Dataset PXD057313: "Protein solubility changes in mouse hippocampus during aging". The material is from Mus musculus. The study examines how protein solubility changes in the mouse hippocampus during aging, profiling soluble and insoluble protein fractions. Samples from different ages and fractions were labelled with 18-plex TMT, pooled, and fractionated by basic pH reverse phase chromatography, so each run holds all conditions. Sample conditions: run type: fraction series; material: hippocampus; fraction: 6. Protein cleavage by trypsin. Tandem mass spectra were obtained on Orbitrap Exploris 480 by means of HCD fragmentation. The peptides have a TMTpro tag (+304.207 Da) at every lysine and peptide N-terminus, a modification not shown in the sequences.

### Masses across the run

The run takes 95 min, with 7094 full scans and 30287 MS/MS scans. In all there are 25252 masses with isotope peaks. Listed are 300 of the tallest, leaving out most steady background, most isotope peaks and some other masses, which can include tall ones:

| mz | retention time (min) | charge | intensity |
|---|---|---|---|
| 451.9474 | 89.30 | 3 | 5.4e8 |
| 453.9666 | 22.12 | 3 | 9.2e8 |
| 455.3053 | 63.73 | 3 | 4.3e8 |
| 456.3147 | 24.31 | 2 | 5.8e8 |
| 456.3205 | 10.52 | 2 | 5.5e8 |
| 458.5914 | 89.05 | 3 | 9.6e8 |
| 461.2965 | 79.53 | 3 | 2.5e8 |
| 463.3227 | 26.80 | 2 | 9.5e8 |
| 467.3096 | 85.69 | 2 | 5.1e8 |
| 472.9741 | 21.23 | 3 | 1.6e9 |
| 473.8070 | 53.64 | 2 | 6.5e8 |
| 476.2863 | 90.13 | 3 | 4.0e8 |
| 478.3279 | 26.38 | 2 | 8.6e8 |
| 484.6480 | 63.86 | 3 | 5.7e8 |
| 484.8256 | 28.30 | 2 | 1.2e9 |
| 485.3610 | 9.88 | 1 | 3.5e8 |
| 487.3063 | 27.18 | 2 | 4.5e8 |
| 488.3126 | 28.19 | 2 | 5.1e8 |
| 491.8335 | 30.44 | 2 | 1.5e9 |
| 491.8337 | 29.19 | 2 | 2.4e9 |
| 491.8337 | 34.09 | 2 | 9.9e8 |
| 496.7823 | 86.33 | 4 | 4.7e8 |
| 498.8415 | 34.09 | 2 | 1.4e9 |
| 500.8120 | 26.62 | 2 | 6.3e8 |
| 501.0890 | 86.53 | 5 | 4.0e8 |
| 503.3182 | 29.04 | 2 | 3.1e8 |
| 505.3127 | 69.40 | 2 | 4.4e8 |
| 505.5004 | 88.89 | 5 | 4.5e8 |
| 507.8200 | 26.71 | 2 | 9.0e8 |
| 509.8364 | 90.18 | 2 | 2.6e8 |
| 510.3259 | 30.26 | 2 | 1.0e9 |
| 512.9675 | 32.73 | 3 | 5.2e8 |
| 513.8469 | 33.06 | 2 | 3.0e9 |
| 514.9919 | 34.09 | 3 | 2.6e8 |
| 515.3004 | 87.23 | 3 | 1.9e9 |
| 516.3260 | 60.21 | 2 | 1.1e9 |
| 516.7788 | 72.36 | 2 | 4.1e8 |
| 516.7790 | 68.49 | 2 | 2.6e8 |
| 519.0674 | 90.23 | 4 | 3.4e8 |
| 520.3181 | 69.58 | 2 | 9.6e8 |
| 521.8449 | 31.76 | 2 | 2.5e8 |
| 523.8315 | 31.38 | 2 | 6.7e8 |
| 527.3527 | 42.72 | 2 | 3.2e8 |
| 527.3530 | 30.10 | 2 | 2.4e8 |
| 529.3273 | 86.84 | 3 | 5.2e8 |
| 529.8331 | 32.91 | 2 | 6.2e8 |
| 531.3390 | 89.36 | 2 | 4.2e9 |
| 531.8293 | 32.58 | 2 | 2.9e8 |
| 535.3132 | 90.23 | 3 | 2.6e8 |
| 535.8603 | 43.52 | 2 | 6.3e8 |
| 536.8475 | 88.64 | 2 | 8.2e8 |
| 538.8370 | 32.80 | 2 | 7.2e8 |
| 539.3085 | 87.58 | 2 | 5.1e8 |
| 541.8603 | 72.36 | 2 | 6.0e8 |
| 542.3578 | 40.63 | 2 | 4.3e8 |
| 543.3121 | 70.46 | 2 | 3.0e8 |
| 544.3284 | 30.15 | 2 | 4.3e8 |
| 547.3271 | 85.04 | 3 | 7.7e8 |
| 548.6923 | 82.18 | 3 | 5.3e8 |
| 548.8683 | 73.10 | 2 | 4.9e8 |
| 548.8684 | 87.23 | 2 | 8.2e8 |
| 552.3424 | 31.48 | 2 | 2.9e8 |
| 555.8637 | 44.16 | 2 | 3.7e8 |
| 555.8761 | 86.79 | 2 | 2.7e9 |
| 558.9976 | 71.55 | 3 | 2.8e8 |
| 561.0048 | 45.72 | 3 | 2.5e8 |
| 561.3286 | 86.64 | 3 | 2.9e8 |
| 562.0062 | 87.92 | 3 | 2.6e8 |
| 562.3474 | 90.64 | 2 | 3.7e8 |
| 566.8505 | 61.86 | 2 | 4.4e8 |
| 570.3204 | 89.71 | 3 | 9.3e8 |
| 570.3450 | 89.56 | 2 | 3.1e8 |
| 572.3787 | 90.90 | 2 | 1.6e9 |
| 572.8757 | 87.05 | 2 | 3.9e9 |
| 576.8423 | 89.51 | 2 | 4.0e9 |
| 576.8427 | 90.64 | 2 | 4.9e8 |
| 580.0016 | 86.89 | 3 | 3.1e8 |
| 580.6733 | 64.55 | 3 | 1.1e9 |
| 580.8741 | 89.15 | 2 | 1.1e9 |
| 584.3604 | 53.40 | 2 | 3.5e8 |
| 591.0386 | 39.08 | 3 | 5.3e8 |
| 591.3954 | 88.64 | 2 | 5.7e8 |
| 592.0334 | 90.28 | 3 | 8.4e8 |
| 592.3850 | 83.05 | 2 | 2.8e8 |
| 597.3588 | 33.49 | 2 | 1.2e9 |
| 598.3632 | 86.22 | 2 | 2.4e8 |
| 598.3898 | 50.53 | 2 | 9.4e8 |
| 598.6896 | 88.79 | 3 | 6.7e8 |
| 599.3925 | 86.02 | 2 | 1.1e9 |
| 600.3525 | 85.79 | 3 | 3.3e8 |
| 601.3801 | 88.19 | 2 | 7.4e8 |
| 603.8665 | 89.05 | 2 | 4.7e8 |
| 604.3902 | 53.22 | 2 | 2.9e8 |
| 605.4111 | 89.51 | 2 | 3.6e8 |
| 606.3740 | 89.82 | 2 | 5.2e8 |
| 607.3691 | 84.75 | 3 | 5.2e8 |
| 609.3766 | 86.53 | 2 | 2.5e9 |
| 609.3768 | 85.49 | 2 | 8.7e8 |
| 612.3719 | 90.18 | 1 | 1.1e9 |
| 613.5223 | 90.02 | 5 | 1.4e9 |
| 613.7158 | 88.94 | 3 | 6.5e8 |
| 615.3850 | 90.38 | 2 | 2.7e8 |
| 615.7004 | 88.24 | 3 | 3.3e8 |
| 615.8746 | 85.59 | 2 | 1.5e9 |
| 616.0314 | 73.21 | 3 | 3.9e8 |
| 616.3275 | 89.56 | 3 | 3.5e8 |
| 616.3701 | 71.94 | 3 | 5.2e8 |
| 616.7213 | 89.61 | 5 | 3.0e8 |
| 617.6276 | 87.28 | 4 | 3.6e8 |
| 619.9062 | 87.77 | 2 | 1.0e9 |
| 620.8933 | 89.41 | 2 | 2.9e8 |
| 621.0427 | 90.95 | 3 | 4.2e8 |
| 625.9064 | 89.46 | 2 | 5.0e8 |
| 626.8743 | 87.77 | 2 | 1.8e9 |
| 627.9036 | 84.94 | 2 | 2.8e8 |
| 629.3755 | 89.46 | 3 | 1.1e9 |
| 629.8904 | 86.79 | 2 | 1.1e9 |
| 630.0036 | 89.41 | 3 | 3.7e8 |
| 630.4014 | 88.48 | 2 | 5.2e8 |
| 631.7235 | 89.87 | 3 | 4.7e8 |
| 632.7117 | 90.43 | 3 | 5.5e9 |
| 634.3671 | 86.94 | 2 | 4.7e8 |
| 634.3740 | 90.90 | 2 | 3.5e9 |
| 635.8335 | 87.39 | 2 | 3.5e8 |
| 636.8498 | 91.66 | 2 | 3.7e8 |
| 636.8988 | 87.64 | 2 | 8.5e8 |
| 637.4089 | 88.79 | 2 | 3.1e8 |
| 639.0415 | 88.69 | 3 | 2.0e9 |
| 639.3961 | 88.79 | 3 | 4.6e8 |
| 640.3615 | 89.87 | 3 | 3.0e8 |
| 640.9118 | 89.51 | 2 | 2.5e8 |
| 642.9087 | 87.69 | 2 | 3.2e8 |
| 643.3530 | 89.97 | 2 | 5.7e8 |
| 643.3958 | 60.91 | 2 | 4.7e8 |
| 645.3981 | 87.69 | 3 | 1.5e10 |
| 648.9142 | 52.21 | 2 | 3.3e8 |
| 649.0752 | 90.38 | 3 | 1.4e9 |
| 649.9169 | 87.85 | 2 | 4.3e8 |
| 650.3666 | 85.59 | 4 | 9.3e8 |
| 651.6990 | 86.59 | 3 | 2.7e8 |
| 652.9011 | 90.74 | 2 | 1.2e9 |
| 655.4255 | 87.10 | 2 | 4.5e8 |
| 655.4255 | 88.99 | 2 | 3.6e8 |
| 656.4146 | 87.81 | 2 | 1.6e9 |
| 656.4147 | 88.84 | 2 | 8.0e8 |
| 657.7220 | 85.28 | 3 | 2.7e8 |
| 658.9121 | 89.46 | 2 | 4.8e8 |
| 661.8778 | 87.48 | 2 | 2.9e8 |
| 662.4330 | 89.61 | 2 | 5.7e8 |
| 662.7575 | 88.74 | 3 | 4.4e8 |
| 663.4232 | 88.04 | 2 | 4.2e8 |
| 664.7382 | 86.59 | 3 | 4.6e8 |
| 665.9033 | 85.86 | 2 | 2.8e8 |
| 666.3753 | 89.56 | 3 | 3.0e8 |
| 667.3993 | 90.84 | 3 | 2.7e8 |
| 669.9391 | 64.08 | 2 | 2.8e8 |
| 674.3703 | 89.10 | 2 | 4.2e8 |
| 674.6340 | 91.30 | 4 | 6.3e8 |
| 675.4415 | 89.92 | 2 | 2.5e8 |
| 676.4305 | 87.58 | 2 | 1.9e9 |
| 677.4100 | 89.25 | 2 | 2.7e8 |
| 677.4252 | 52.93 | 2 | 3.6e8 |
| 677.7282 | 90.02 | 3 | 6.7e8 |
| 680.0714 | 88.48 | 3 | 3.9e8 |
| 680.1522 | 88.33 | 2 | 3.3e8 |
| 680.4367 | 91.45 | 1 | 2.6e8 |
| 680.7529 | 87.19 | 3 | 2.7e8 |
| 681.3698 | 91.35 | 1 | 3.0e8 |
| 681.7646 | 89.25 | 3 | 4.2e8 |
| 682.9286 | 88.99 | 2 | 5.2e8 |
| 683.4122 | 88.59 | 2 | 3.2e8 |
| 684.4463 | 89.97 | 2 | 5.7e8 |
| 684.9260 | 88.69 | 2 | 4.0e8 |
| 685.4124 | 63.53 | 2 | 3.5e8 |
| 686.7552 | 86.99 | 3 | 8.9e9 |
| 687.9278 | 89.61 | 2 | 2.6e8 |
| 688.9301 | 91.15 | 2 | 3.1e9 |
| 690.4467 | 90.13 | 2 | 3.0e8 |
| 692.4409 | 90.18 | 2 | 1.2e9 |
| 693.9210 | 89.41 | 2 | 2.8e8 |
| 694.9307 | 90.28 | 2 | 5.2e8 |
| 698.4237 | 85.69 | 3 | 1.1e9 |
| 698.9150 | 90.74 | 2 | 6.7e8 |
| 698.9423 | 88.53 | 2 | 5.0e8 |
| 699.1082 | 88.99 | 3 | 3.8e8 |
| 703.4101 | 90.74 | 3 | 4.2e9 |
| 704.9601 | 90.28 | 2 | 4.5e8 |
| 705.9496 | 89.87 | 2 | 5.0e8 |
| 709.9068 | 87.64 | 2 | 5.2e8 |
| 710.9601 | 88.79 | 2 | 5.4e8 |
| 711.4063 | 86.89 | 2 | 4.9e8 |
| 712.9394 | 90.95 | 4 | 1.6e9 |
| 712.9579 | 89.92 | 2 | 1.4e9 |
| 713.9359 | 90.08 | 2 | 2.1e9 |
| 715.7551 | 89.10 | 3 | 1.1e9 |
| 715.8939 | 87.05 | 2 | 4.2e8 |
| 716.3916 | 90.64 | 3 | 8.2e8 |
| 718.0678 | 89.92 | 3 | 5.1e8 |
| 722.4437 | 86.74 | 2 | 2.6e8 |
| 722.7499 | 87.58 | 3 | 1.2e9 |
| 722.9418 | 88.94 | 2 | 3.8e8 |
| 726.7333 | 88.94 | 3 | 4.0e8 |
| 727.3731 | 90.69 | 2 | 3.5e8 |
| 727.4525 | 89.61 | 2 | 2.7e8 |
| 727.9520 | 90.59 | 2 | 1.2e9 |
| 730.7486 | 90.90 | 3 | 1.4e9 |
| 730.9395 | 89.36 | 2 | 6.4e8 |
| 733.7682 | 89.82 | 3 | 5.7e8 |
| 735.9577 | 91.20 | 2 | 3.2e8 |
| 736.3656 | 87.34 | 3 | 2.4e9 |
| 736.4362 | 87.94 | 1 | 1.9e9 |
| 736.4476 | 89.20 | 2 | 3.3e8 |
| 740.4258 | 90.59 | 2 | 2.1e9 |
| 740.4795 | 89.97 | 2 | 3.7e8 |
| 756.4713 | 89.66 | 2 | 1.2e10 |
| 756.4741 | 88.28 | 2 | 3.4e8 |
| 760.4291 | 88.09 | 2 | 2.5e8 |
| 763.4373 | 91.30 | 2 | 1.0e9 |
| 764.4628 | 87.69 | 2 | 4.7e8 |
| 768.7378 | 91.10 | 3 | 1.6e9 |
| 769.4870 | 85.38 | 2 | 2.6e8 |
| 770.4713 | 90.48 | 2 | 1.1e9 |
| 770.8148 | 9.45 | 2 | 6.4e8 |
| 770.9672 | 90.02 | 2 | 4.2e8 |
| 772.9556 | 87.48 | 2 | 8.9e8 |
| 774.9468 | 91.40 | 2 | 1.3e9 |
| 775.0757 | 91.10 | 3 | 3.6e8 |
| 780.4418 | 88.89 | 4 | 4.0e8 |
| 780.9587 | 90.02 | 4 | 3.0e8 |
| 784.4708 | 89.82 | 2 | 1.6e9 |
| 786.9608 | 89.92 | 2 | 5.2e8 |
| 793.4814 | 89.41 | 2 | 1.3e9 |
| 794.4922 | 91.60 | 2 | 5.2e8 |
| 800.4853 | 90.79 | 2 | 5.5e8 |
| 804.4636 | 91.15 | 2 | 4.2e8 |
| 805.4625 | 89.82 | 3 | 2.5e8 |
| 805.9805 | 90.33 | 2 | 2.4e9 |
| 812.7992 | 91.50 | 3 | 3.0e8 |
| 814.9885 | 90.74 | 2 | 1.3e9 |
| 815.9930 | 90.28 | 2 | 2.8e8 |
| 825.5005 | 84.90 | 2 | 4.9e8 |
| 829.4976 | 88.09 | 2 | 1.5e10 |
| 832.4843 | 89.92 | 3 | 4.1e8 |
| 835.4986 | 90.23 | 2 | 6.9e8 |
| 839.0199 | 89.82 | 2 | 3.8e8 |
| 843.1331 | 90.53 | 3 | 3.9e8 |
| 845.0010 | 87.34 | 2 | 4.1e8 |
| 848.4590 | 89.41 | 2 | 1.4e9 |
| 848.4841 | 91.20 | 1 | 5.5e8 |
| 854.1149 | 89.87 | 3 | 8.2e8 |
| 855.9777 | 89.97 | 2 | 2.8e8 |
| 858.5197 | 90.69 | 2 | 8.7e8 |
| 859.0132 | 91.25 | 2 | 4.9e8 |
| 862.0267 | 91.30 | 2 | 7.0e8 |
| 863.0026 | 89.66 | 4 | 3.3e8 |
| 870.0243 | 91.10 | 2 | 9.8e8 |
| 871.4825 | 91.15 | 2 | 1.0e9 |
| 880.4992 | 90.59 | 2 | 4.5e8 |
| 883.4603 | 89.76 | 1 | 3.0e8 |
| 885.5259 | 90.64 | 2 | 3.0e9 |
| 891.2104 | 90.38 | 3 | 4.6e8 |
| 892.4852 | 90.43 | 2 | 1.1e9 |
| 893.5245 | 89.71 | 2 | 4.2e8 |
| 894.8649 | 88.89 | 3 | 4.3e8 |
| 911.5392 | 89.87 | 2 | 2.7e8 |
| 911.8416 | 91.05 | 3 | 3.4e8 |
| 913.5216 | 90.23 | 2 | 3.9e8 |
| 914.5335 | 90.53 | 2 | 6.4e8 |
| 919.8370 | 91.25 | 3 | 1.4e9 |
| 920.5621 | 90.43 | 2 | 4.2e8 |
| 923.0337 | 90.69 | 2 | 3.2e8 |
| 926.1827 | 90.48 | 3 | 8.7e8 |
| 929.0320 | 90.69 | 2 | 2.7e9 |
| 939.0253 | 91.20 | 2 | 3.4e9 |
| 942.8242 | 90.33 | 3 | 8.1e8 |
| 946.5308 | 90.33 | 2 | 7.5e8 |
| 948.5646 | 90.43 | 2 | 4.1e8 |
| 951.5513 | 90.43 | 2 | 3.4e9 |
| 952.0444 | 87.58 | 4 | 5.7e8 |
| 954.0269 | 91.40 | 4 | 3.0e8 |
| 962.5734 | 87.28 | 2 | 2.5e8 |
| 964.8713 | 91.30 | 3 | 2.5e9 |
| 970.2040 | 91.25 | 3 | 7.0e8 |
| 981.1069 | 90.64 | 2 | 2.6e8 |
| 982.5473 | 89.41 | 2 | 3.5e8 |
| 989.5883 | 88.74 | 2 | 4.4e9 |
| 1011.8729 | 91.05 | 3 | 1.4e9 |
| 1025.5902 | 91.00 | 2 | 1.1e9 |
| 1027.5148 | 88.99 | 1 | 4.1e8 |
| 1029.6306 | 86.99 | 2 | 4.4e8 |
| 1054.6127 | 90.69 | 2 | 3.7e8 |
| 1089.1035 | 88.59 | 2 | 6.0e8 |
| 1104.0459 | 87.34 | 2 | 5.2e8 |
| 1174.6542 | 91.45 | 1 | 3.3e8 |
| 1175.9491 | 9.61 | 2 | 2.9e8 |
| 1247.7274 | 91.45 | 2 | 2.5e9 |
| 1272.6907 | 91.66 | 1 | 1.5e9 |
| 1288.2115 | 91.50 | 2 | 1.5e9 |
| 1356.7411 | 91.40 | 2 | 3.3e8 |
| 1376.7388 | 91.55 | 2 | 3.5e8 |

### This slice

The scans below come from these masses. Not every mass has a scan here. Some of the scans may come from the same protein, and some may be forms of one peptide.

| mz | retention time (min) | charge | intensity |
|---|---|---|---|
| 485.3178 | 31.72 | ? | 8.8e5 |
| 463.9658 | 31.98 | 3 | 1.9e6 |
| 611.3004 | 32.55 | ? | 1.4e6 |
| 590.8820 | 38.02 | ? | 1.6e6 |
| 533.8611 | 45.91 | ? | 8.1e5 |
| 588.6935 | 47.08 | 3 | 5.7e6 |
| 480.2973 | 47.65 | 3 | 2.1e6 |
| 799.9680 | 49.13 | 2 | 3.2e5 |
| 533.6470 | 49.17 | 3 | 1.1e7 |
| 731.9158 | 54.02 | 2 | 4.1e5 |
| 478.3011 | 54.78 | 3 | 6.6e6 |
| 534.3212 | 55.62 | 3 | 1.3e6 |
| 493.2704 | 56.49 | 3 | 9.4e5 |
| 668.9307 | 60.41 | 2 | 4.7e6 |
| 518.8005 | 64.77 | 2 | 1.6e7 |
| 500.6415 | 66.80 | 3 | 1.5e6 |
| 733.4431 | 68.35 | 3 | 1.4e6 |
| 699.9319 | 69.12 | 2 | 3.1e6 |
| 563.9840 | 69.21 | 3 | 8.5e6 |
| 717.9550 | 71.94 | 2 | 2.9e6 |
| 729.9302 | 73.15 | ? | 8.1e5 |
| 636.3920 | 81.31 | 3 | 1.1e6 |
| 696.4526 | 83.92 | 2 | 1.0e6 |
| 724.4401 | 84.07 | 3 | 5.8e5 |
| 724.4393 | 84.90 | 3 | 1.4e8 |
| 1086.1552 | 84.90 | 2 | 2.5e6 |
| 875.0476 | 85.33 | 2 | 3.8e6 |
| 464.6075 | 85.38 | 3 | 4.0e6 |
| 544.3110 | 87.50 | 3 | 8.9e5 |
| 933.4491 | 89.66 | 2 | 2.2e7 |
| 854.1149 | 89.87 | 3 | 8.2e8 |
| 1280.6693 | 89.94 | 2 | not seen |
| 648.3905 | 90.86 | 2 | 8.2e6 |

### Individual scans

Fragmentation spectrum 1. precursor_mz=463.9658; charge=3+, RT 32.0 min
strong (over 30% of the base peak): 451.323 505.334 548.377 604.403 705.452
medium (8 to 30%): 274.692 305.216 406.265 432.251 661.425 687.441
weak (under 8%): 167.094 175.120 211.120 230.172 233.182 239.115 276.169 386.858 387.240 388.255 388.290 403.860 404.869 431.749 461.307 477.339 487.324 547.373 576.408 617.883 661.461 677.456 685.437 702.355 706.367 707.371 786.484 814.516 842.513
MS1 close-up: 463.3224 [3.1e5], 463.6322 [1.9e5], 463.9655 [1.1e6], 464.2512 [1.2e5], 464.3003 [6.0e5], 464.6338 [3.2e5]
Peptide call: TVVTHPK (99%)
Protein: Ubiquitin carboxyl-terminal hydrolase 45 (Usp45, Q8K387)
What each peak is: 211.120 is internal-TH-CO; 239.115 is internal-TH; 274.692 is y2^2; 305.216 is whole tag; 406.265 is b1; 451.323 is y1; 477.339 is a2; 487.324 is b2-H2O; 505.334 is b2; 548.377 is y2; 576.408 is a3; 604.403 is b3; 677.456 is a4; 685.437 is y3; 687.441 is b4-H2O; 705.452 is b4; 786.484 is y4; 814.516 is a5; 842.513 is b5

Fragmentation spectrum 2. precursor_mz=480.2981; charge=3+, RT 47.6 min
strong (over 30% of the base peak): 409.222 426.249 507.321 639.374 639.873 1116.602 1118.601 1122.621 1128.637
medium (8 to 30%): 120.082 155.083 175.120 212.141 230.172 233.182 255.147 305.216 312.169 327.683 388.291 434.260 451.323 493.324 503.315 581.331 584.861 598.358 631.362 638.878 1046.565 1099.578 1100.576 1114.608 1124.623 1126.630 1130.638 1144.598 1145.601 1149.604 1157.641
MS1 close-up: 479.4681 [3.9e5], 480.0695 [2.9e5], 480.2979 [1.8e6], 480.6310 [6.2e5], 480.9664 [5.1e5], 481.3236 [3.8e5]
Peptide call: EFKPGPR (95%)
Protein: Terminal uridylyltransferase 7 (Tut7, Q5BLK4)
What each peak is: 120.082 is Imm-F; 175.120 is y1; 255.147 is y2-NH3; 305.216 is whole tag; 312.169 is y3-NH3; 409.222 is y4-NH3; 426.249 is y4; 434.260 is b1; 503.315 is y6^2; 507.321 is b3^2; 581.331 is b2

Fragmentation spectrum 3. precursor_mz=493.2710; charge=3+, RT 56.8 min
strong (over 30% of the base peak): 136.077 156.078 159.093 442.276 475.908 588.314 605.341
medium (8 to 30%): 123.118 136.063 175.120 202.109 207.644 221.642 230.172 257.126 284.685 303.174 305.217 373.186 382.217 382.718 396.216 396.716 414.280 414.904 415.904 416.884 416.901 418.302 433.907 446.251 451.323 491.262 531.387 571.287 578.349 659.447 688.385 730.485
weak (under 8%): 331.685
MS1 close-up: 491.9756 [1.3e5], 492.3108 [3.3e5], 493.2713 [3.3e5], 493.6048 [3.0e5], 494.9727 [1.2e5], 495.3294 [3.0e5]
Peptide call: HYWVPTSQR (99%)
Protein: Acyl-coenzyme A thioesterase 8 (Acot8, P58137)
What each peak is: 136.077 is Imm-Y; 159.093 is Imm-W; 175.120 is y1; 221.642 is b1^2; 305.217 is whole tag; 373.186 is y3-NH3; 396.216 is b3^2; 414.280 is a1; 442.276 is b1; 491.262 is y4; 571.287 is y5-NH3; 588.314 is y5; 605.341 is b2

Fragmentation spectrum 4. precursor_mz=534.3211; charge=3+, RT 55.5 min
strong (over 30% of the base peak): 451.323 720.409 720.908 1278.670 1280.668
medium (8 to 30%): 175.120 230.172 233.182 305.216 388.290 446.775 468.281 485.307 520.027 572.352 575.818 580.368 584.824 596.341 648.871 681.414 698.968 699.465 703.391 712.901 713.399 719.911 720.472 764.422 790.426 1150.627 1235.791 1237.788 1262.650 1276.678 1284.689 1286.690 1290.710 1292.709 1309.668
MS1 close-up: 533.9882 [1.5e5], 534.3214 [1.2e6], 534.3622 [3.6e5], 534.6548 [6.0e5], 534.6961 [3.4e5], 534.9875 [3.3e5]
Peptide call: RQMSLTEK (98%)
Protein: Disabled homolog 2-interacting protein (Dab2ip, Q3UHC7)
What each peak is: 305.216 is whole tag; 451.323 is y1; 572.352 is b2-NH3; 575.818 is b7^2; 580.368 is y2; 681.414 is y3; 703.391 is b3-NH3; 790.426 is b4-NH3; 1150.627 is b7

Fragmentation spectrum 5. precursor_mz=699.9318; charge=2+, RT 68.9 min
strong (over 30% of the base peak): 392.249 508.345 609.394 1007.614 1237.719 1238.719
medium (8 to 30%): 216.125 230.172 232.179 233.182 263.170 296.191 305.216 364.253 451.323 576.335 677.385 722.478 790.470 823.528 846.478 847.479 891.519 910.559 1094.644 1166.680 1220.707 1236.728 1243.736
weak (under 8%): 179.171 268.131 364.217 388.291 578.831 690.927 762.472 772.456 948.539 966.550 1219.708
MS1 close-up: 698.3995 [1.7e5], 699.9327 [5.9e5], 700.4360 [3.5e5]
Peptide call: SPSTLTGK (99%)
Protein: Signal-induced proliferation-associated 1-like protein 2 (Sipa1l2, Q80TE4)
What each peak is: 305.216 is whole tag; 364.253 is a1; 392.249 is b1; 451.323 is y1; 508.345 is y2; 576.335 is b3; 609.394 is y3; 677.385 is b4; 690.927 is precursor-H2O^2; 722.478 is y4; 762.472 is a5; 772.456 is b5-H2O; 790.470 is b5; 823.528 is y5; 891.519 is b6; 910.559 is y6; 948.539 is b7; 1007.614 is y7

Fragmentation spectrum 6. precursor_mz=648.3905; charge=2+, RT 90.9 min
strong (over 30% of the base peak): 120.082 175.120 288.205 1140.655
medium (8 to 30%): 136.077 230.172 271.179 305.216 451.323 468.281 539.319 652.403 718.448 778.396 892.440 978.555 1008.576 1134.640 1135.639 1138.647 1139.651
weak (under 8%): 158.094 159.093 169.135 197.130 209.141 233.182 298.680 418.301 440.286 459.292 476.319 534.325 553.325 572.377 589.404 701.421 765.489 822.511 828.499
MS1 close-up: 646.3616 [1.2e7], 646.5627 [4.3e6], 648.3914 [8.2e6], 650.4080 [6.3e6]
Peptide call: YAIIGADLR (99%)
Protein: Leucine carboxyl methyltransferase 1 (Lcmt1, A2RTH5)
What each peak is: 136.077 is Imm-Y; 158.094 is y1-NH3; 175.120 is y1; 271.179 is y2-NH3; 288.205 is y2; 305.216 is whole tag; 440.286 is a1; 468.281 is b1; 539.319 is b2; 652.403 is b3; 765.489 is b4; 822.511 is b5; 828.499 is y8; 1008.576 is b7

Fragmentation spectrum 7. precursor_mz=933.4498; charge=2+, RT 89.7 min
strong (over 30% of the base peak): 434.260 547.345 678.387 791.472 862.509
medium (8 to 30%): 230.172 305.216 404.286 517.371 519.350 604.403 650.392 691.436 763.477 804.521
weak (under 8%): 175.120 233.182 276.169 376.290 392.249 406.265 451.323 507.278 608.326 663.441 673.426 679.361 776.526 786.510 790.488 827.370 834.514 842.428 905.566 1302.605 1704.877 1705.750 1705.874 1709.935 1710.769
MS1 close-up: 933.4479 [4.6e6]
Peptide call: SAWFQDYSSGGGGSR (60%)
Protein: 182 kDa tankyrase-1-binding protein (Tnks1bp1, P58871), if the peptide is right
What each peak is: 175.120 is y1; 305.216 is whole tag; 392.249 is b1; 827.370 is y9

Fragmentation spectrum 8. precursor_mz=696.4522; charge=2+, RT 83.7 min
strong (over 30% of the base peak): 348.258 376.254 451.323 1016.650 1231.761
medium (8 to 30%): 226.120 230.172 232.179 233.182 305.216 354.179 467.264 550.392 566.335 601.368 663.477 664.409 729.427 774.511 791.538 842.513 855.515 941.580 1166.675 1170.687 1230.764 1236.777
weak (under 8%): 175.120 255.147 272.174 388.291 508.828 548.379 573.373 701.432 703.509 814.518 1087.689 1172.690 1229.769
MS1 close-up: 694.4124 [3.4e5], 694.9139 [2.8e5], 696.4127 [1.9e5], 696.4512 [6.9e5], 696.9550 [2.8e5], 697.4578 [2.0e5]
Peptide call: APQQLVK (98%)
Protein: Msx2-interacting protein (Spen, Q62504)
What each peak is: 226.120 is internal-PQ; 305.216 is whole tag; 348.258 is a1; 354.179 is internal-PQQ; 376.254 is b1; 451.323 is y1; 467.264 is internal-PQQL; 508.828 is y6^2; 550.392 is y2; 566.335 is internal-PQQLV; 573.373 is a3; 601.368 is b3; 663.477 is y3; 701.432 is a4; 729.427 is b4; 774.511 is y4-NH3; 791.538 is y4; 814.518 is a5; 842.513 is b5; 941.580 is b6; 1016.650 is y6

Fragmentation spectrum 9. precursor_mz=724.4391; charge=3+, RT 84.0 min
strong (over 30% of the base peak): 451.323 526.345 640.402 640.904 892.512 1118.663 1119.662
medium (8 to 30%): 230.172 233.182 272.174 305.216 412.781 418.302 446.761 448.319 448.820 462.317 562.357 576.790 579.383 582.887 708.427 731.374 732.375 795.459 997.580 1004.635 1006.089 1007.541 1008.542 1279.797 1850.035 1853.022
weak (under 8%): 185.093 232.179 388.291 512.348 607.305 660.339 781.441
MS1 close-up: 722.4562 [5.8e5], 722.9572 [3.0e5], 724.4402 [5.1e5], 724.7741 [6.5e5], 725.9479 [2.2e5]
Peptide call: KSVQIDPSEQK (99%)
Protein: Ankyrin repeat and sterile alpha motif domain-containing protein 1B (Anks1b, Q8BIZ1)
What each peak is: 185.093 is internal-PS; 305.216 is whole tag; 412.781 is b2^2; 446.761 is y5^2; 451.323 is y1; 462.317 is b3^2; 526.345 is b4^2; 562.357 is y2-NH3; 579.383 is y2; 582.887 is b5^2; 640.402 is b6^2; 640.904 is b6^2 iso1; 708.427 is y3; 795.459 is y4; 892.512 is y5; 1007.541 is y6; 1008.542 is y6 iso1; 1279.797 is b6

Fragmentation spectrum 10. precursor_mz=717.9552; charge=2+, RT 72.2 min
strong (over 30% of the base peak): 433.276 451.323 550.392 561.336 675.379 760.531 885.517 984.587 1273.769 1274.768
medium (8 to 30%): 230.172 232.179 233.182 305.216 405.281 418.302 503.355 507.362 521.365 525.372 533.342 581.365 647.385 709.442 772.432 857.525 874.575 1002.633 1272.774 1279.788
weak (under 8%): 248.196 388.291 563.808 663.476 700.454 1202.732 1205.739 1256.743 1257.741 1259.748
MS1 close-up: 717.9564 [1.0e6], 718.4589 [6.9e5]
Peptide call: QQNPLVK (99%)
Protein: m7GpppN-mRNA hydrolase (Dcp2, Q9CYC6)
What each peak is: 305.216 is whole tag; 405.281 is a1; 433.276 is b1; 451.323 is y1; 533.342 is a2; 550.392 is y2; 561.336 is b2; 647.385 is a3; 663.476 is y3; 675.379 is b3; 709.442 is precursor-NH3^2; 760.531 is y4; 772.432 is b4; 857.525 is a5; 874.575 is y5; 885.517 is b5; 984.587 is b6; 1002.633 is y6

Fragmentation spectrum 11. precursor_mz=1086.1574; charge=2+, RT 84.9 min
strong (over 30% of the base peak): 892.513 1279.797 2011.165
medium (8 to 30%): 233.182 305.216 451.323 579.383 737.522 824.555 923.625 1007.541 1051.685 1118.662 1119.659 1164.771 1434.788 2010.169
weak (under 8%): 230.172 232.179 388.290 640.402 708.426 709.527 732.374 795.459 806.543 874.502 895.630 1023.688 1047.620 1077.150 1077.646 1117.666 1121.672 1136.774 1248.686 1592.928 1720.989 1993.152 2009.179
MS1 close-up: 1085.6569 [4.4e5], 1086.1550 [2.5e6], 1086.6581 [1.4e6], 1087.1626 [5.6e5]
Same neutral mass as scan 9, in a different charge state. Recurring here: that scan's b6, b6^2, y1, y2, y3, y4, y5 and y6.
Peptide call: KSVQIDPSEQK (99%)
Protein: Ankyrin repeat and sterile alpha motif domain-containing protein 1B (Anks1b, Q8BIZ1)
What each peak is: 305.216 is whole tag; 451.323 is y1; 579.383 is y2; 640.402 is b6^2; 708.426 is y3; 709.527 is a1; 737.522 is b1; 795.459 is y4; 806.543 is b2-H2O; 824.555 is b2; 874.502 is y5-H2O; 892.513 is y5; 895.630 is a3; 923.625 is b3; 1007.541 is y6; 1023.688 is a4; 1051.685 is b4; 1077.150 is precursor-H2O^2; 1077.646 is precursor-NH3^2; 1136.774 is a5; 1164.771 is b5; 1248.686 is y8; 1279.797 is b6; 1434.788 is y10; 1592.928 is b9; 1720.989 is b10

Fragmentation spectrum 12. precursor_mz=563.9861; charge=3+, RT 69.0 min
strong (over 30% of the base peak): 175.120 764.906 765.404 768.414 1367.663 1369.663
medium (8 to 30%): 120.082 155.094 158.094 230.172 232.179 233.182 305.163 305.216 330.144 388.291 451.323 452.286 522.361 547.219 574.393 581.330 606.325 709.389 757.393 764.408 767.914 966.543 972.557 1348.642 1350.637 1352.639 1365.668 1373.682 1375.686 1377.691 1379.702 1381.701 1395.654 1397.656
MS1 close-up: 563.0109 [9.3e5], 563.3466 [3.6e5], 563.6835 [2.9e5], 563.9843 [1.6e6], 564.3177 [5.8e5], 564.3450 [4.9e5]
Peptide call: FEQMKQDR (95%)
Protein: Polyadenylate-binding protein 1 (Pabpc1, P29341)
What each peak is: 120.082 is Imm-F; 158.094 is y1-NH3; 175.120 is y1; 305.216 is whole tag; 452.286 is b1; 581.330 is b2; 709.389 is b3

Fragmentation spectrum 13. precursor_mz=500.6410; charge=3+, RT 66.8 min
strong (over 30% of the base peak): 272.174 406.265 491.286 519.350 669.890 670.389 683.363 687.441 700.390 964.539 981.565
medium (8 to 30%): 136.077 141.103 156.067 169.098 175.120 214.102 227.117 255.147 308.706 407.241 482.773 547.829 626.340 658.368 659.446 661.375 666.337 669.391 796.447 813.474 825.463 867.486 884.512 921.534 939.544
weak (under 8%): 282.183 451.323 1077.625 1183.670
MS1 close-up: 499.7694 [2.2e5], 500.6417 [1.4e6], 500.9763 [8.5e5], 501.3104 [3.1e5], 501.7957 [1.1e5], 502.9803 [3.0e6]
Peptide call: TLPALGNTRPR (99%)
Protein: Dendrin (Ddn, Q80TS7)
What each peak is: 141.103 is internal-PA-CO; 169.098 is internal-PA; 175.120 is y1; 255.147 is y2-NH3; 272.174 is y2; 282.183 is internal-LPA; 406.265 is b1; 407.241 is y7^2; 482.773 is y9-NH3^2; 491.286 is y9^2; 519.350 is b2; 547.829 is y10^2; 626.340 is y5-NH3; 659.446 is a4; 683.363 is y6-NH3; 687.441 is b4; 700.390 is y6; 796.447 is y7-NH3; 813.474 is y7; 867.486 is y8-NH3; 884.512 is y8; 964.539 is y9-NH3; 981.565 is y9; 1077.625 is y10-NH3

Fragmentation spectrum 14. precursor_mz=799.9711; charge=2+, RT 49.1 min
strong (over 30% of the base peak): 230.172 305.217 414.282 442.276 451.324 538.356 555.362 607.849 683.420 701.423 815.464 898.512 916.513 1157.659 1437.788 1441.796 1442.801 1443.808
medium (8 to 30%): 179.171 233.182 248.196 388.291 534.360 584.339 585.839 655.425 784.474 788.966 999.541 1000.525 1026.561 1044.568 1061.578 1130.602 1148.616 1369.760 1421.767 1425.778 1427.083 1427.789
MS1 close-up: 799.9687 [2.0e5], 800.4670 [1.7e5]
Peptide call: HLQTNYSK (99%)
Protein: N-terminal EF-hand calcium-binding protein 1 (Necab1, Q8BG18)
What each peak is: 305.217 is whole tag; 414.282 is a1; 442.276 is b1; 451.324 is y1; 538.356 is y2; 555.362 is b2; 655.425 is a3; 683.420 is b3; 701.423 is y3; 784.474 is b4; 815.464 is y4; 898.512 is b5; 916.513 is y5; 1026.561 is y6-H2O; 1044.568 is y6; 1061.578 is b6; 1130.602 is b7-H2O; 1148.616 is b7; 1157.659 is y7

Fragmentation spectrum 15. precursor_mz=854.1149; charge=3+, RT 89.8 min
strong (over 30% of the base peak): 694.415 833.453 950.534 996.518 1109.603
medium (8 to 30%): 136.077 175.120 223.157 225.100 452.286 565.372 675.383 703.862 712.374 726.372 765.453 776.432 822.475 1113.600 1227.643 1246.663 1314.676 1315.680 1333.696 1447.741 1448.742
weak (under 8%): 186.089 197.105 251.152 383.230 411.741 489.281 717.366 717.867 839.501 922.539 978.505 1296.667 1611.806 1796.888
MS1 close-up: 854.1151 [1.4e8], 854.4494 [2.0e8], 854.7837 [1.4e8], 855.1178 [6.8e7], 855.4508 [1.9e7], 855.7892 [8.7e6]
Peptide call: FIEAGQYNSHLYGTSVQSVR (99%)
Protein: Disks large homolog 4 (Dlg4, Q62108)
What each peak is: 136.077 is Imm-Y; 175.120 is y1; 186.089 is internal-GQ; 197.105 is internal-SH-CO; 223.157 is internal-HL-CO; 225.100 is internal-SH; 251.152 is internal-HL; 452.286 is b1; 489.281 is y4; 565.372 is b2; 675.383 is y6; 694.415 is b3; 717.366 is b10-H2O^2; 717.867 is b10-H2O^2 iso1; 726.372 is b10^2; 765.453 is b4; 776.432 is y7; 822.475 is b5; 833.453 is y8; 922.539 is a6; 950.534 is b6; 978.505 is y9-H2O; 996.518 is y9; 1109.603 is y10; 1113.600 is b7; 1227.643 is b8; 1246.663 is y11; 1296.667 is b9-H2O; 1314.676 is b9; 1315.680 is y12-H2O; 1333.696 is y12; 1447.741 is y13; 1448.742 is y13 iso1

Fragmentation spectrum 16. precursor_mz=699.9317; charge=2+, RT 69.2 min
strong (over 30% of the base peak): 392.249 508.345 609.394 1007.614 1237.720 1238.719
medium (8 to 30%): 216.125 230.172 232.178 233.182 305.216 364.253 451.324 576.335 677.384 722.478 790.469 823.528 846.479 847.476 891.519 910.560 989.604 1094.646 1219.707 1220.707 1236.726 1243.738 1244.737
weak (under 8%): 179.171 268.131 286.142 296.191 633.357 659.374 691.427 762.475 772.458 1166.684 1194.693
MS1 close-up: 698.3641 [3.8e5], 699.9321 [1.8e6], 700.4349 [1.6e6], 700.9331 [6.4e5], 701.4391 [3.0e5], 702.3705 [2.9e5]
Same precursor as scan 5 and at about the same time. Recurring here: scan 5's b6, y1, y2, y3, y4, y5, y6 and y7.
Peptide call: SPSTLTGK (99%)
Protein: Signal-induced proliferation-associated 1-like protein 2 (Sipa1l2, Q80TE4)
What each peak is: 268.131 is internal-PST-H2O; 286.142 is internal-PST; 305.216 is whole tag; 364.253 is a1; 392.249 is b1; 451.324 is y1; 508.345 is y2; 576.335 is b3; 609.394 is y3; 659.374 is b4-H2O; 677.384 is b4; 722.478 is y4; 762.475 is a5; 772.458 is b5-H2O; 790.469 is b5; 823.528 is y5; 891.519 is b6; 910.560 is y6; 989.604 is y7-H2O; 1007.614 is y7

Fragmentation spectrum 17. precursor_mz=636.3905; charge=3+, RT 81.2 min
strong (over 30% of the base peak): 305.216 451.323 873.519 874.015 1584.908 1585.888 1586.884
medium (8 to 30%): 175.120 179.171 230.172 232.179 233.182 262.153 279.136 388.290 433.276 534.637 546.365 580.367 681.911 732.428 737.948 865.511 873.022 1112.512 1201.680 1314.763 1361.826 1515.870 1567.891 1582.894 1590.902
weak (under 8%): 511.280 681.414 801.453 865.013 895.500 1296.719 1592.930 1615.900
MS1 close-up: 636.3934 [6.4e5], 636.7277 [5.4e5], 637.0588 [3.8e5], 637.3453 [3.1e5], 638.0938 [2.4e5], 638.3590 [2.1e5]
Peptide call: QLGEYKEK (90%)
Protein: Cingulin-like protein 1 (Cgnl1, Q6AW69)
What each peak is: 305.216 is whole tag; 433.276 is b1; 451.323 is y1; 546.365 is b2; 580.367 is y2; 681.414 is y6^2; 681.911 is y6^2 iso1; 732.428 is b4; 737.948 is y7^2; 895.500 is b5

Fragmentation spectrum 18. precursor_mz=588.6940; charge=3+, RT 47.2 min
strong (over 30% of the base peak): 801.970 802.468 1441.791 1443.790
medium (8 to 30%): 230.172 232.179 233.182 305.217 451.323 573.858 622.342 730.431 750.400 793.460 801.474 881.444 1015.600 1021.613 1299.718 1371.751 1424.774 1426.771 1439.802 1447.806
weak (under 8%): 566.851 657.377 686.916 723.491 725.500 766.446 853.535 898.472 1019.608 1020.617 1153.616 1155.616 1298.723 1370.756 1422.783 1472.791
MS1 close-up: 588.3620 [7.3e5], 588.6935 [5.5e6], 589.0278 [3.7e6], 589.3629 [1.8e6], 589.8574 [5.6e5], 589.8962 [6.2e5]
Peptide call: STEQMKK (90%)
Protein: Ankyrin repeat and sterile alpha motif domain-containing protein 1B (Anks1b, Q8BIZ1)
What each peak is: 305.217 is whole tag; 451.323 is y1; 622.342 is b3; 657.377 is b6^2; 686.916 is y6^2; 750.400 is b4; 881.444 is b5

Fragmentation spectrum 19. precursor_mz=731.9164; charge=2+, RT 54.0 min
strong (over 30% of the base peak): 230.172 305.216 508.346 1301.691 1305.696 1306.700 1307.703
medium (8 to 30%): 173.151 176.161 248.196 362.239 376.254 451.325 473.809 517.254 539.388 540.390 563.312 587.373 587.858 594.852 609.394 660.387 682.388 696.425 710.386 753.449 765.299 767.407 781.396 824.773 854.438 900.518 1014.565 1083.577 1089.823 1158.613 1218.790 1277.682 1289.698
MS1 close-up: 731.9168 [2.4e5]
Peptide call: GSGGFGSTGK (99%)
Protein: Deoxyuridine 5'-triphosphate nucleotidohydrolase (Dut, Q9CQ43)
What each peak is: 305.216 is whole tag; 362.239 is b1; 451.325 is y1; 508.346 is y2; 563.312 is b4; 609.394 is y3; 682.388 is a5; 696.425 is y4; 710.386 is b5; 753.449 is y5; 767.407 is b6; 854.438 is b7; 900.518 is y6; 1014.565 is y8; 1083.577 is y9-H2O

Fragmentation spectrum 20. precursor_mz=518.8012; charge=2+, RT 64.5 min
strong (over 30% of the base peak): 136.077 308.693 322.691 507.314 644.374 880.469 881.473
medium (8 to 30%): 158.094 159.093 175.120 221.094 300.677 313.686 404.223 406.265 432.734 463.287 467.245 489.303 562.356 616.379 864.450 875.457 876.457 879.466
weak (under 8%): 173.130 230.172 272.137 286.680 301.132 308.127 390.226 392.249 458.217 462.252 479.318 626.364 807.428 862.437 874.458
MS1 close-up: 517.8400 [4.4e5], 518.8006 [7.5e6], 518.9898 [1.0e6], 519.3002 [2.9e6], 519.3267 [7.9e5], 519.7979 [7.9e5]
Peptide call: SLGWGGR (90%)
Protein: Alpha-1,3/1,6-mannosyltransferase ALG2 (Alg2, Q9DBE8)
What each peak is: 158.094 is y1-NH3; 159.093 is Imm-W; 175.120 is y1; 272.137 is y3-NH3; 392.249 is b1; 458.217 is y4-NH3; 562.356 is b3

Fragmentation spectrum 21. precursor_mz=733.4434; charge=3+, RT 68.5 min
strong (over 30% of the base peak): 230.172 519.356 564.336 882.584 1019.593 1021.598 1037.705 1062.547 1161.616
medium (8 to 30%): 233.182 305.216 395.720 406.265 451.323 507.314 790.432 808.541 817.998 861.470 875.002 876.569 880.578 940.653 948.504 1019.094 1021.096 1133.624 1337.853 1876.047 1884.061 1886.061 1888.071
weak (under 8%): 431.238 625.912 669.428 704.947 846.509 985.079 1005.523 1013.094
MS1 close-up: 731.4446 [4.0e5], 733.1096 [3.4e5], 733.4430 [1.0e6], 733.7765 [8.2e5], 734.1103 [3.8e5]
Peptide call: TTGPEASGGVPGKK (99%)
Protein: Copine-5 (Cpne5, E9Q1V2)
What each peak is: 305.216 is whole tag; 406.265 is b1; 451.323 is y1; 507.314 is b2; 519.356 is y4^2; 564.336 is b3; 625.912 is y7^2; 669.428 is y8^2; 704.947 is y9^2; 790.432 is b5; 817.998 is y11^2; 846.509 is y12^2; 861.470 is b6; 940.653 is y3; 948.504 is b7; 1005.523 is b8; 1037.705 is y4; 1062.547 is b9; 1133.624 is a10; 1161.616 is b10; 1337.853 is y8

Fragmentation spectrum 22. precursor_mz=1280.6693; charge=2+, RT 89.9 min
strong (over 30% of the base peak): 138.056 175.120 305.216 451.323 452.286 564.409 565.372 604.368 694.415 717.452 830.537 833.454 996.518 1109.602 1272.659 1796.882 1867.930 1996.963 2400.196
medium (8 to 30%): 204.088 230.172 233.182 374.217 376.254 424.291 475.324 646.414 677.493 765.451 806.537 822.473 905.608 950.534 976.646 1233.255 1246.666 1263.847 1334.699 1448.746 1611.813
The same neutral mass as scan 15, in a different charge state and at about the same time. Shared peaks include scan 15's b4, b5, b6, y1, y8, y9, y10 and y11.
Peptide call: FIEAGQYNSHLYGTSVQSVR (99%)
Protein: Disks large homolog 4 (Dlg4, Q62108)
What each peak is: 175.120 is y1; 305.216 is whole tag; 424.291 is a1; 452.286 is b1; 565.372 is b2; 694.415 is b3; 765.451 is b4; 822.473 is b5; 833.454 is y8; 950.534 is b6; 996.518 is y9; 1109.602 is y10; 1246.666 is y11; 1867.930 is b14-H2O

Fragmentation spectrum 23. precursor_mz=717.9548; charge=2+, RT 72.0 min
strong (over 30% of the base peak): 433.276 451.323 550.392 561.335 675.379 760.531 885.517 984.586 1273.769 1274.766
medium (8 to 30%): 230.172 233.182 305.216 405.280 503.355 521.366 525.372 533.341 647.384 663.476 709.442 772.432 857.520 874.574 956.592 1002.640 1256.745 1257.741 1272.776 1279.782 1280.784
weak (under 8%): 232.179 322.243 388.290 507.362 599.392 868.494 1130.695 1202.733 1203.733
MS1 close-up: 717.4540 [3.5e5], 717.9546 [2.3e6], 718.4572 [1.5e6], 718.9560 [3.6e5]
Same precursor as scan 10 and at about the same time. Shared peaks include that scan's b5, b6, y1, y2, y3, y4, y5 and y6.
Peptide call: QQNPLVK (99%)
Protein: m7GpppN-mRNA hydrolase (Dcp2, Q9CYC6)
What each peak is: 305.216 is whole tag; 405.280 is a1; 433.276 is b1; 451.323 is y1; 533.341 is a2; 550.392 is y2; 561.335 is b2; 647.384 is a3; 663.476 is y3; 675.379 is b3; 709.442 is precursor-NH3^2; 760.531 is y4; 772.432 is b4; 857.520 is a5; 868.494 is b5-NH3; 874.574 is y5; 885.517 is b5; 956.592 is a6; 984.586 is b6; 1002.640 is y6

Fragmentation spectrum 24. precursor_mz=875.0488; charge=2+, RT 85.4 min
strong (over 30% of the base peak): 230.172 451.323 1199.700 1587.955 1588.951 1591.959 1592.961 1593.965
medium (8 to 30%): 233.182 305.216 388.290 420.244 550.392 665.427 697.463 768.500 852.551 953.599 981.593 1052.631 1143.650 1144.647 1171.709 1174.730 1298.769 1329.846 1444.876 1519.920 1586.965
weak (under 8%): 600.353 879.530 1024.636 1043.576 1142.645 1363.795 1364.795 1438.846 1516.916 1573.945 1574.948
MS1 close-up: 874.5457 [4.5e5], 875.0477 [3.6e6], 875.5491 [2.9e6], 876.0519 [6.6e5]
Peptide call: DKEAFVK (99%)
Protein: NADP-dependent malic enzyme, mitochondrial (Me3, Q8BMF3)
What each peak is: 305.216 is whole tag; 420.244 is b1; 451.323 is y1; 550.392 is y2; 600.353 is b5^2; 665.427 is y6^2; 697.463 is y3; 768.500 is y4; 852.551 is b2; 879.530 is y5-H2O; 953.599 is a3; 981.593 is b3; 1024.636 is a4; 1052.631 is b4; 1171.709 is a5; 1199.700 is b5; 1298.769 is b6; 1329.846 is y6

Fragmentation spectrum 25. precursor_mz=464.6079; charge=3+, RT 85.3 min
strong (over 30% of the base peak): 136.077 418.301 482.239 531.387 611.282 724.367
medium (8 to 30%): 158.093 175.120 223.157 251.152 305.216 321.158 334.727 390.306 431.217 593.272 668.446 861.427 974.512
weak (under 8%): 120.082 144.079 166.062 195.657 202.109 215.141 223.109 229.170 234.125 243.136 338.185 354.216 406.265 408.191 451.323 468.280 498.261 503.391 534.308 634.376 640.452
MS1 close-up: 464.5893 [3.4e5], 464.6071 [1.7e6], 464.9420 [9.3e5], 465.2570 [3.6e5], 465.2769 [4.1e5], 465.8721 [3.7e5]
Peptide call: IIHLEGSYR (99%)
Protein: Cingulin-like protein 1 (Cgnl1, Q6AW69)
What each peak is: 136.077 is Imm-Y; 158.093 is y1-NH3; 175.120 is y1; 215.141 is internal-LE-CO; 223.157 is internal-IH-CO; 243.136 is internal-LE; 251.152 is internal-IH; 305.216 is whole tag; 321.158 is y2-NH3; 334.727 is b3^2; 338.185 is y2; 390.306 is a1; 408.191 is y3-NH3; 418.301 is b1; 431.217 is y7^2; 482.239 is y4; 503.391 is a2; 531.387 is b2; 593.272 is y5-H2O; 611.282 is y5; 640.452 is a3; 668.446 is b3; 724.367 is y6; 861.427 is y7; 974.512 is y8

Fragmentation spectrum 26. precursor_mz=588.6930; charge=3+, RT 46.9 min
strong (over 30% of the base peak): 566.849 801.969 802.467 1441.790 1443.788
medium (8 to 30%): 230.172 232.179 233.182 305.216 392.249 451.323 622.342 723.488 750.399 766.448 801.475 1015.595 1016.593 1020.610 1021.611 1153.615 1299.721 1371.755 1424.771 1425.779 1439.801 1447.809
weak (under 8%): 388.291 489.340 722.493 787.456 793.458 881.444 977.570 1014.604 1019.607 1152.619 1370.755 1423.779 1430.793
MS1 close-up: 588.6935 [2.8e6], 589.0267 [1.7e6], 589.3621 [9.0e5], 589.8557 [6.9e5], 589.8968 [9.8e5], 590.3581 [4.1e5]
The same precursor as scan 18 and at about the same time. The peaks in common include that scan's b3, b4, b5 and y1.
Peptide call: STEQMKK (90%)
Protein: Ankyrin repeat and sterile alpha motif domain-containing protein 1B (Anks1b, Q8BIZ1)
What each peak is: 305.216 is whole tag; 392.249 is b1; 451.323 is y1; 622.342 is b3; 750.399 is b4; 881.444 is b5

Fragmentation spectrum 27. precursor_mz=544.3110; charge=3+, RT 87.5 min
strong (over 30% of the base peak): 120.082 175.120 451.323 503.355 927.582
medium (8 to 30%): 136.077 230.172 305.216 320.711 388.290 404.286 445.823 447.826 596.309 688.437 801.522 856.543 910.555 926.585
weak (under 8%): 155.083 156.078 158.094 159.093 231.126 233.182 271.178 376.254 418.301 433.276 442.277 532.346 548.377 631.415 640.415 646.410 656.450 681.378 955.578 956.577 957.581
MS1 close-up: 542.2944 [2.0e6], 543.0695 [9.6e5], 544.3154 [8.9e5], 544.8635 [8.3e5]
Peptide call: VVHFYDDK (45%)
Protein: KICSTOR subunit 2 (Kics2, Q6P1I3), if the peptide is right
What each peak is: 120.082 is Imm-F; 136.077 is Imm-Y; 305.216 is whole tag; 320.711 is b3^2; 404.286 is b1; 451.323 is y1; 503.355 is b2; 640.415 is b3; 681.378 is y3
Further peaks fit a co-eluting peptide: QVVGLIR [z=2] - 175.120 is y1; 532.346 is b2; 631.415 is b3; 656.450 is y6; 688.437 is b4; 801.522 is b5

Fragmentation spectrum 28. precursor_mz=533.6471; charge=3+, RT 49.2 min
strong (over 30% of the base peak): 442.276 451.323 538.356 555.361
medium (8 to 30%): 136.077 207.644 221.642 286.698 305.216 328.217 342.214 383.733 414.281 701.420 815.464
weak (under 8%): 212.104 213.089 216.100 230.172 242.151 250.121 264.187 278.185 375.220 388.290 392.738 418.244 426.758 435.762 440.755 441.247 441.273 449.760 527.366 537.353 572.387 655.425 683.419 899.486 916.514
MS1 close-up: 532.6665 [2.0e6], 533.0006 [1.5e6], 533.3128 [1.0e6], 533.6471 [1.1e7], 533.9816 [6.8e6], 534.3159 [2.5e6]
The same neutral mass as scan 14, at another charge and at about the same time. The peaks in common include scan 14's b1, b2, b3, y1, y2, y3, y4 and y5.
Peptide call: HLQTNYSK (99%)
Protein: N-terminal EF-hand calcium-binding protein 1 (Necab1, Q8BG18)
What each peak is: 136.077 is Imm-Y; 216.100 is internal-TN; 221.642 is b1^2; 242.151 is internal-LQ; 278.185 is b2^2; 305.216 is whole tag; 342.214 is b3^2; 383.733 is b4-H2O^2; 392.738 is b4^2; 414.281 is a1; 440.755 is b5-H2O^2; 441.247 is b5-NH3^2; 442.276 is b1; 449.760 is b5^2; 451.323 is y1; 527.366 is a2; 537.353 is b2-H2O; 538.356 is y2; 555.361 is b2; 655.425 is a3; 683.419 is b3; 701.420 is y3; 815.464 is y4; 899.486 is y5-NH3; 916.514 is y5

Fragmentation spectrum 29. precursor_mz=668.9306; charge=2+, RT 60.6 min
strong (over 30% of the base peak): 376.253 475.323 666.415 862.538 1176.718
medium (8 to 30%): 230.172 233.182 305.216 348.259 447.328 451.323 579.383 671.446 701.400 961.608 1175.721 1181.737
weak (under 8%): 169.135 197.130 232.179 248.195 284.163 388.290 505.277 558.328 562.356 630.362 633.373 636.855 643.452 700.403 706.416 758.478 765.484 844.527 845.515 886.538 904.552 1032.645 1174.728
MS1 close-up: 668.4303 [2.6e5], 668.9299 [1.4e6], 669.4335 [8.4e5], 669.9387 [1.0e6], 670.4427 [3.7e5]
Peptide call: AVPVSQK (99%)
Protein: E3 ubiquitin-protein ligase MYCBP2 (Mycbp2, Q7TPH6)
What each peak is: 169.135 is internal-VP-CO; 197.130 is internal-VP; 284.163 is internal-PVS; 305.216 is whole tag; 348.259 is a1; 376.253 is b1; 447.328 is a2; 451.323 is y1; 475.323 is b2; 562.356 is y2-NH3; 579.383 is y2; 643.452 is a4; 666.415 is y3; 671.446 is b4; 758.478 is b5; 765.484 is y4; 844.527 is y5-H2O; 845.515 is y5-NH3; 862.538 is y5; 886.538 is b6; 961.608 is y6

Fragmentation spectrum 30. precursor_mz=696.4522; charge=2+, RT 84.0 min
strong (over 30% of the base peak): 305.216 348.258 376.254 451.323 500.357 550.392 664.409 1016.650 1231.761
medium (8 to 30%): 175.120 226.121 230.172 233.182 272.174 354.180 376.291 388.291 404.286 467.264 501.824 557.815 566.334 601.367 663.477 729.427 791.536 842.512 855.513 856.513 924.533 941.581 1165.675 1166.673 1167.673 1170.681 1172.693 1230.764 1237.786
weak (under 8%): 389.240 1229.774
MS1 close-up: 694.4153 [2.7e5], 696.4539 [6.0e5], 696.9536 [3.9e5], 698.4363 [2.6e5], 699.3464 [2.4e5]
Same precursor as scan 8 and at about the same time. Shared peaks include scan 8's b4, b5, b6, y1, y2, y3, y4 and y6.
Peptide call: APQQLVK (95%)
Protein: Msx2-interacting protein (Spen, Q62504)
What each peak is: 226.121 is internal-PQ; 305.216 is whole tag; 348.258 is a1; 354.180 is internal-PQQ; 376.254 is b1; 451.323 is y1; 467.264 is internal-PQQL; 550.392 is y2; 566.334 is internal-PQQLV; 601.367 is b3; 663.477 is y3; 729.427 is b4; 791.536 is y4; 842.512 is b5; 941.581 is b6; 1016.650 is y6

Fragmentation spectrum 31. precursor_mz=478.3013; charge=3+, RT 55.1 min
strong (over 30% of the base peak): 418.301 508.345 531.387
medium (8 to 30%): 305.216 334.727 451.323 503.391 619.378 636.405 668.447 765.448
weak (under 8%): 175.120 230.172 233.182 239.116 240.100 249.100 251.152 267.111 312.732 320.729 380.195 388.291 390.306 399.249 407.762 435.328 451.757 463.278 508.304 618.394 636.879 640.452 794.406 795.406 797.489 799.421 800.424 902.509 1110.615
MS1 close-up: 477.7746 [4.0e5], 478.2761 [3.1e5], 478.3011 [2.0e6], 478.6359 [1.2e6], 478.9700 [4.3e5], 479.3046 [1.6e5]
Peptide call: LLHEQGK (99%)
Protein: NACHT and WD repeat domain-containing protein 2 (Nwd2, Q6P5U7)
What each peak is: 239.116 is internal-HE-CO; 249.100 is internal-HE-H2O; 251.152 is internal-LH; 267.111 is internal-HE; 305.216 is whole tag; 334.727 is b3^2; 380.195 is internal-LHE; 390.306 is a1; 399.249 is b4^2; 418.301 is b1; 451.323 is y1; 451.757 is y5^2; 463.278 is b5^2; 503.391 is a2; 508.304 is y6^2; 508.345 is y2; 531.387 is b2; 618.394 is y3-H2O; 619.378 is y3-NH3; 636.405 is y3; 640.452 is a3; 668.447 is b3; 765.448 is y4; 797.489 is b4; 902.509 is y5

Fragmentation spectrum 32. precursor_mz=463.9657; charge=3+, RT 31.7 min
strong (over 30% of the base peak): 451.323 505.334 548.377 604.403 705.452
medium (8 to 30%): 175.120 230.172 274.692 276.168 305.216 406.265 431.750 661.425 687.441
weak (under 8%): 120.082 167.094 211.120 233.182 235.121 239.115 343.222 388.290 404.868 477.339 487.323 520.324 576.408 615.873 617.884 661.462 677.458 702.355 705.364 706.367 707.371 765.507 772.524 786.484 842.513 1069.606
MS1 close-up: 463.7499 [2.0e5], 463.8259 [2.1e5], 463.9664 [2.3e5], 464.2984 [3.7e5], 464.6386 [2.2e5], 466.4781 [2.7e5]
The same precursor as scan 1 and at about the same time. Shared peaks include that scan's b2, b3, b4, b5, y1, y2, y2^2 and y4.
Peptide call: TVVTHPK (99%)
Protein: Ubiquitin carboxyl-terminal hydrolase 45 (Usp45, Q8K387)
What each peak is: 211.120 is internal-TH-CO; 235.121 is internal-HP; 239.115 is internal-TH; 274.692 is y2^2; 305.216 is whole tag; 343.222 is y3^2; 406.265 is b1; 451.323 is y1; 477.339 is a2; 487.323 is b2-H2O; 505.334 is b2; 548.377 is y2; 576.408 is a3; 604.403 is b3; 677.458 is a4; 687.441 is b4-H2O; 705.452 is b4; 786.484 is y4; 842.513 is b5

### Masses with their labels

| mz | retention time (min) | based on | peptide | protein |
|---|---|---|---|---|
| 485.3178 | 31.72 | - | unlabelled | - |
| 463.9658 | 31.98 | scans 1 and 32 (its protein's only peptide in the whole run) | TVVTHPK | Usp45 (rests on one peptide) |
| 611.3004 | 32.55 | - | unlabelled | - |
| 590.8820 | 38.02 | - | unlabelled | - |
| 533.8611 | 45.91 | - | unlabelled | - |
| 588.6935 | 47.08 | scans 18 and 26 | STEQMKK | Anks1b |
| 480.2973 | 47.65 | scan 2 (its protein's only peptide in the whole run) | EFKPGPR | Tut7 (rests on one peptide) |
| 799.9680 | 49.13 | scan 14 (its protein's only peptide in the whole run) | HLQTNYSK | Necab1 (rests on one peptide) |
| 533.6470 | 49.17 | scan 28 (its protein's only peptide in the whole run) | HLQTNYSK | Necab1 (rests on one peptide) |
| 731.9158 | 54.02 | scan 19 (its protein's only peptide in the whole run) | GSGGFGSTGK | Dut (rests on one peptide) |
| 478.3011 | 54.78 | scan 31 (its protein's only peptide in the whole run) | LLHEQGK | Nwd2 (rests on one peptide) |
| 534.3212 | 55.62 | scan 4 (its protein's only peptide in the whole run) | RQMSLTEK | Dab2ip (rests on one peptide) |
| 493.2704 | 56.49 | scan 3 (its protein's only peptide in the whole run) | HYWVPTSQR | Acot8 (rests on one peptide) |
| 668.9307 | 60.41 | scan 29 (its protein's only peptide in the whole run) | AVPVSQK | Mycbp2 (rests on one peptide) |
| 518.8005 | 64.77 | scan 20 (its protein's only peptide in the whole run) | SLGWGGR | Alg2 (rests on one peptide) |
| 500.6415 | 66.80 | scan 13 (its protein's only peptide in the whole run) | TLPALGNTRPR | Ddn (rests on one peptide) |
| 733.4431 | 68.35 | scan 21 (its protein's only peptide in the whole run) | TTGPEASGGVPGKK | Cpne5 (rests on one peptide) |
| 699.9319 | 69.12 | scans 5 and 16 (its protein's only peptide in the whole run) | SPSTLTGK | Sipa1l2 (rests on one peptide) |
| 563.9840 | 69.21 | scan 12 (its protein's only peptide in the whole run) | FEQMKQDR | Pabpc1 (rests on one peptide) |
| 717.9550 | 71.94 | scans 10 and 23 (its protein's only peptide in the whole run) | QQNPLVK | Dcp2 (rests on one peptide) |
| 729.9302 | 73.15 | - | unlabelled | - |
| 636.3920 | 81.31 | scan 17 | QLGEYKEK | Cgnl1 |
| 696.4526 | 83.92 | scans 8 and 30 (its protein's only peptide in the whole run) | APQQLVK | Spen (rests on one peptide) |
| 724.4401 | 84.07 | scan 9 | KSVQIDPSEQK | Anks1b |
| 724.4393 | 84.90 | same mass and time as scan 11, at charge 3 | KSVQIDPSEQK | Anks1b |
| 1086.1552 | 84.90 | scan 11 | KSVQIDPSEQK | Anks1b |
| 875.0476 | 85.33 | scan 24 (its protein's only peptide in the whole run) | DKEAFVK | Me3 (rests on one peptide) |
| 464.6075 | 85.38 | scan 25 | IIHLEGSYR | Cgnl1 |
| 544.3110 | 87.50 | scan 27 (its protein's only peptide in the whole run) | VVHFYDDK (only a guess) | Kics2, if the peptide is right (rests on one peptide) |
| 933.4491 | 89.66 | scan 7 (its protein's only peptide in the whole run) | SAWFQDYSSGGGGSR (uncertain) | Tnks1bp1, if the peptide is right (rests on one peptide) |
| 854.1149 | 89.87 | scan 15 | FIEAGQYNSHLYGTSVQSVR | Dlg4 |
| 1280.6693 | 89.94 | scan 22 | FIEAGQYNSHLYGTSVQSVR | Dlg4 |
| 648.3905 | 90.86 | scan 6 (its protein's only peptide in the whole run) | YAIIGADLR | Lcmt1 (rests on one peptide) |

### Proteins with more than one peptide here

- Scans 9, 11, 18 and 26: 2 peptides of Ankyrin repeat and sterile alpha motif domain-containing protein 1B (Anks1b, Q8BIZ1). These scans cover residues 1094-1100 and 1221-1231 of its 1259 residues.
- Scans 17 and 25: 2 peptides of Cingulin-like protein 1 (Cgnl1, Q6AW69). These scans cover residues 970-977 and 1129-1137 of its 1297 residues.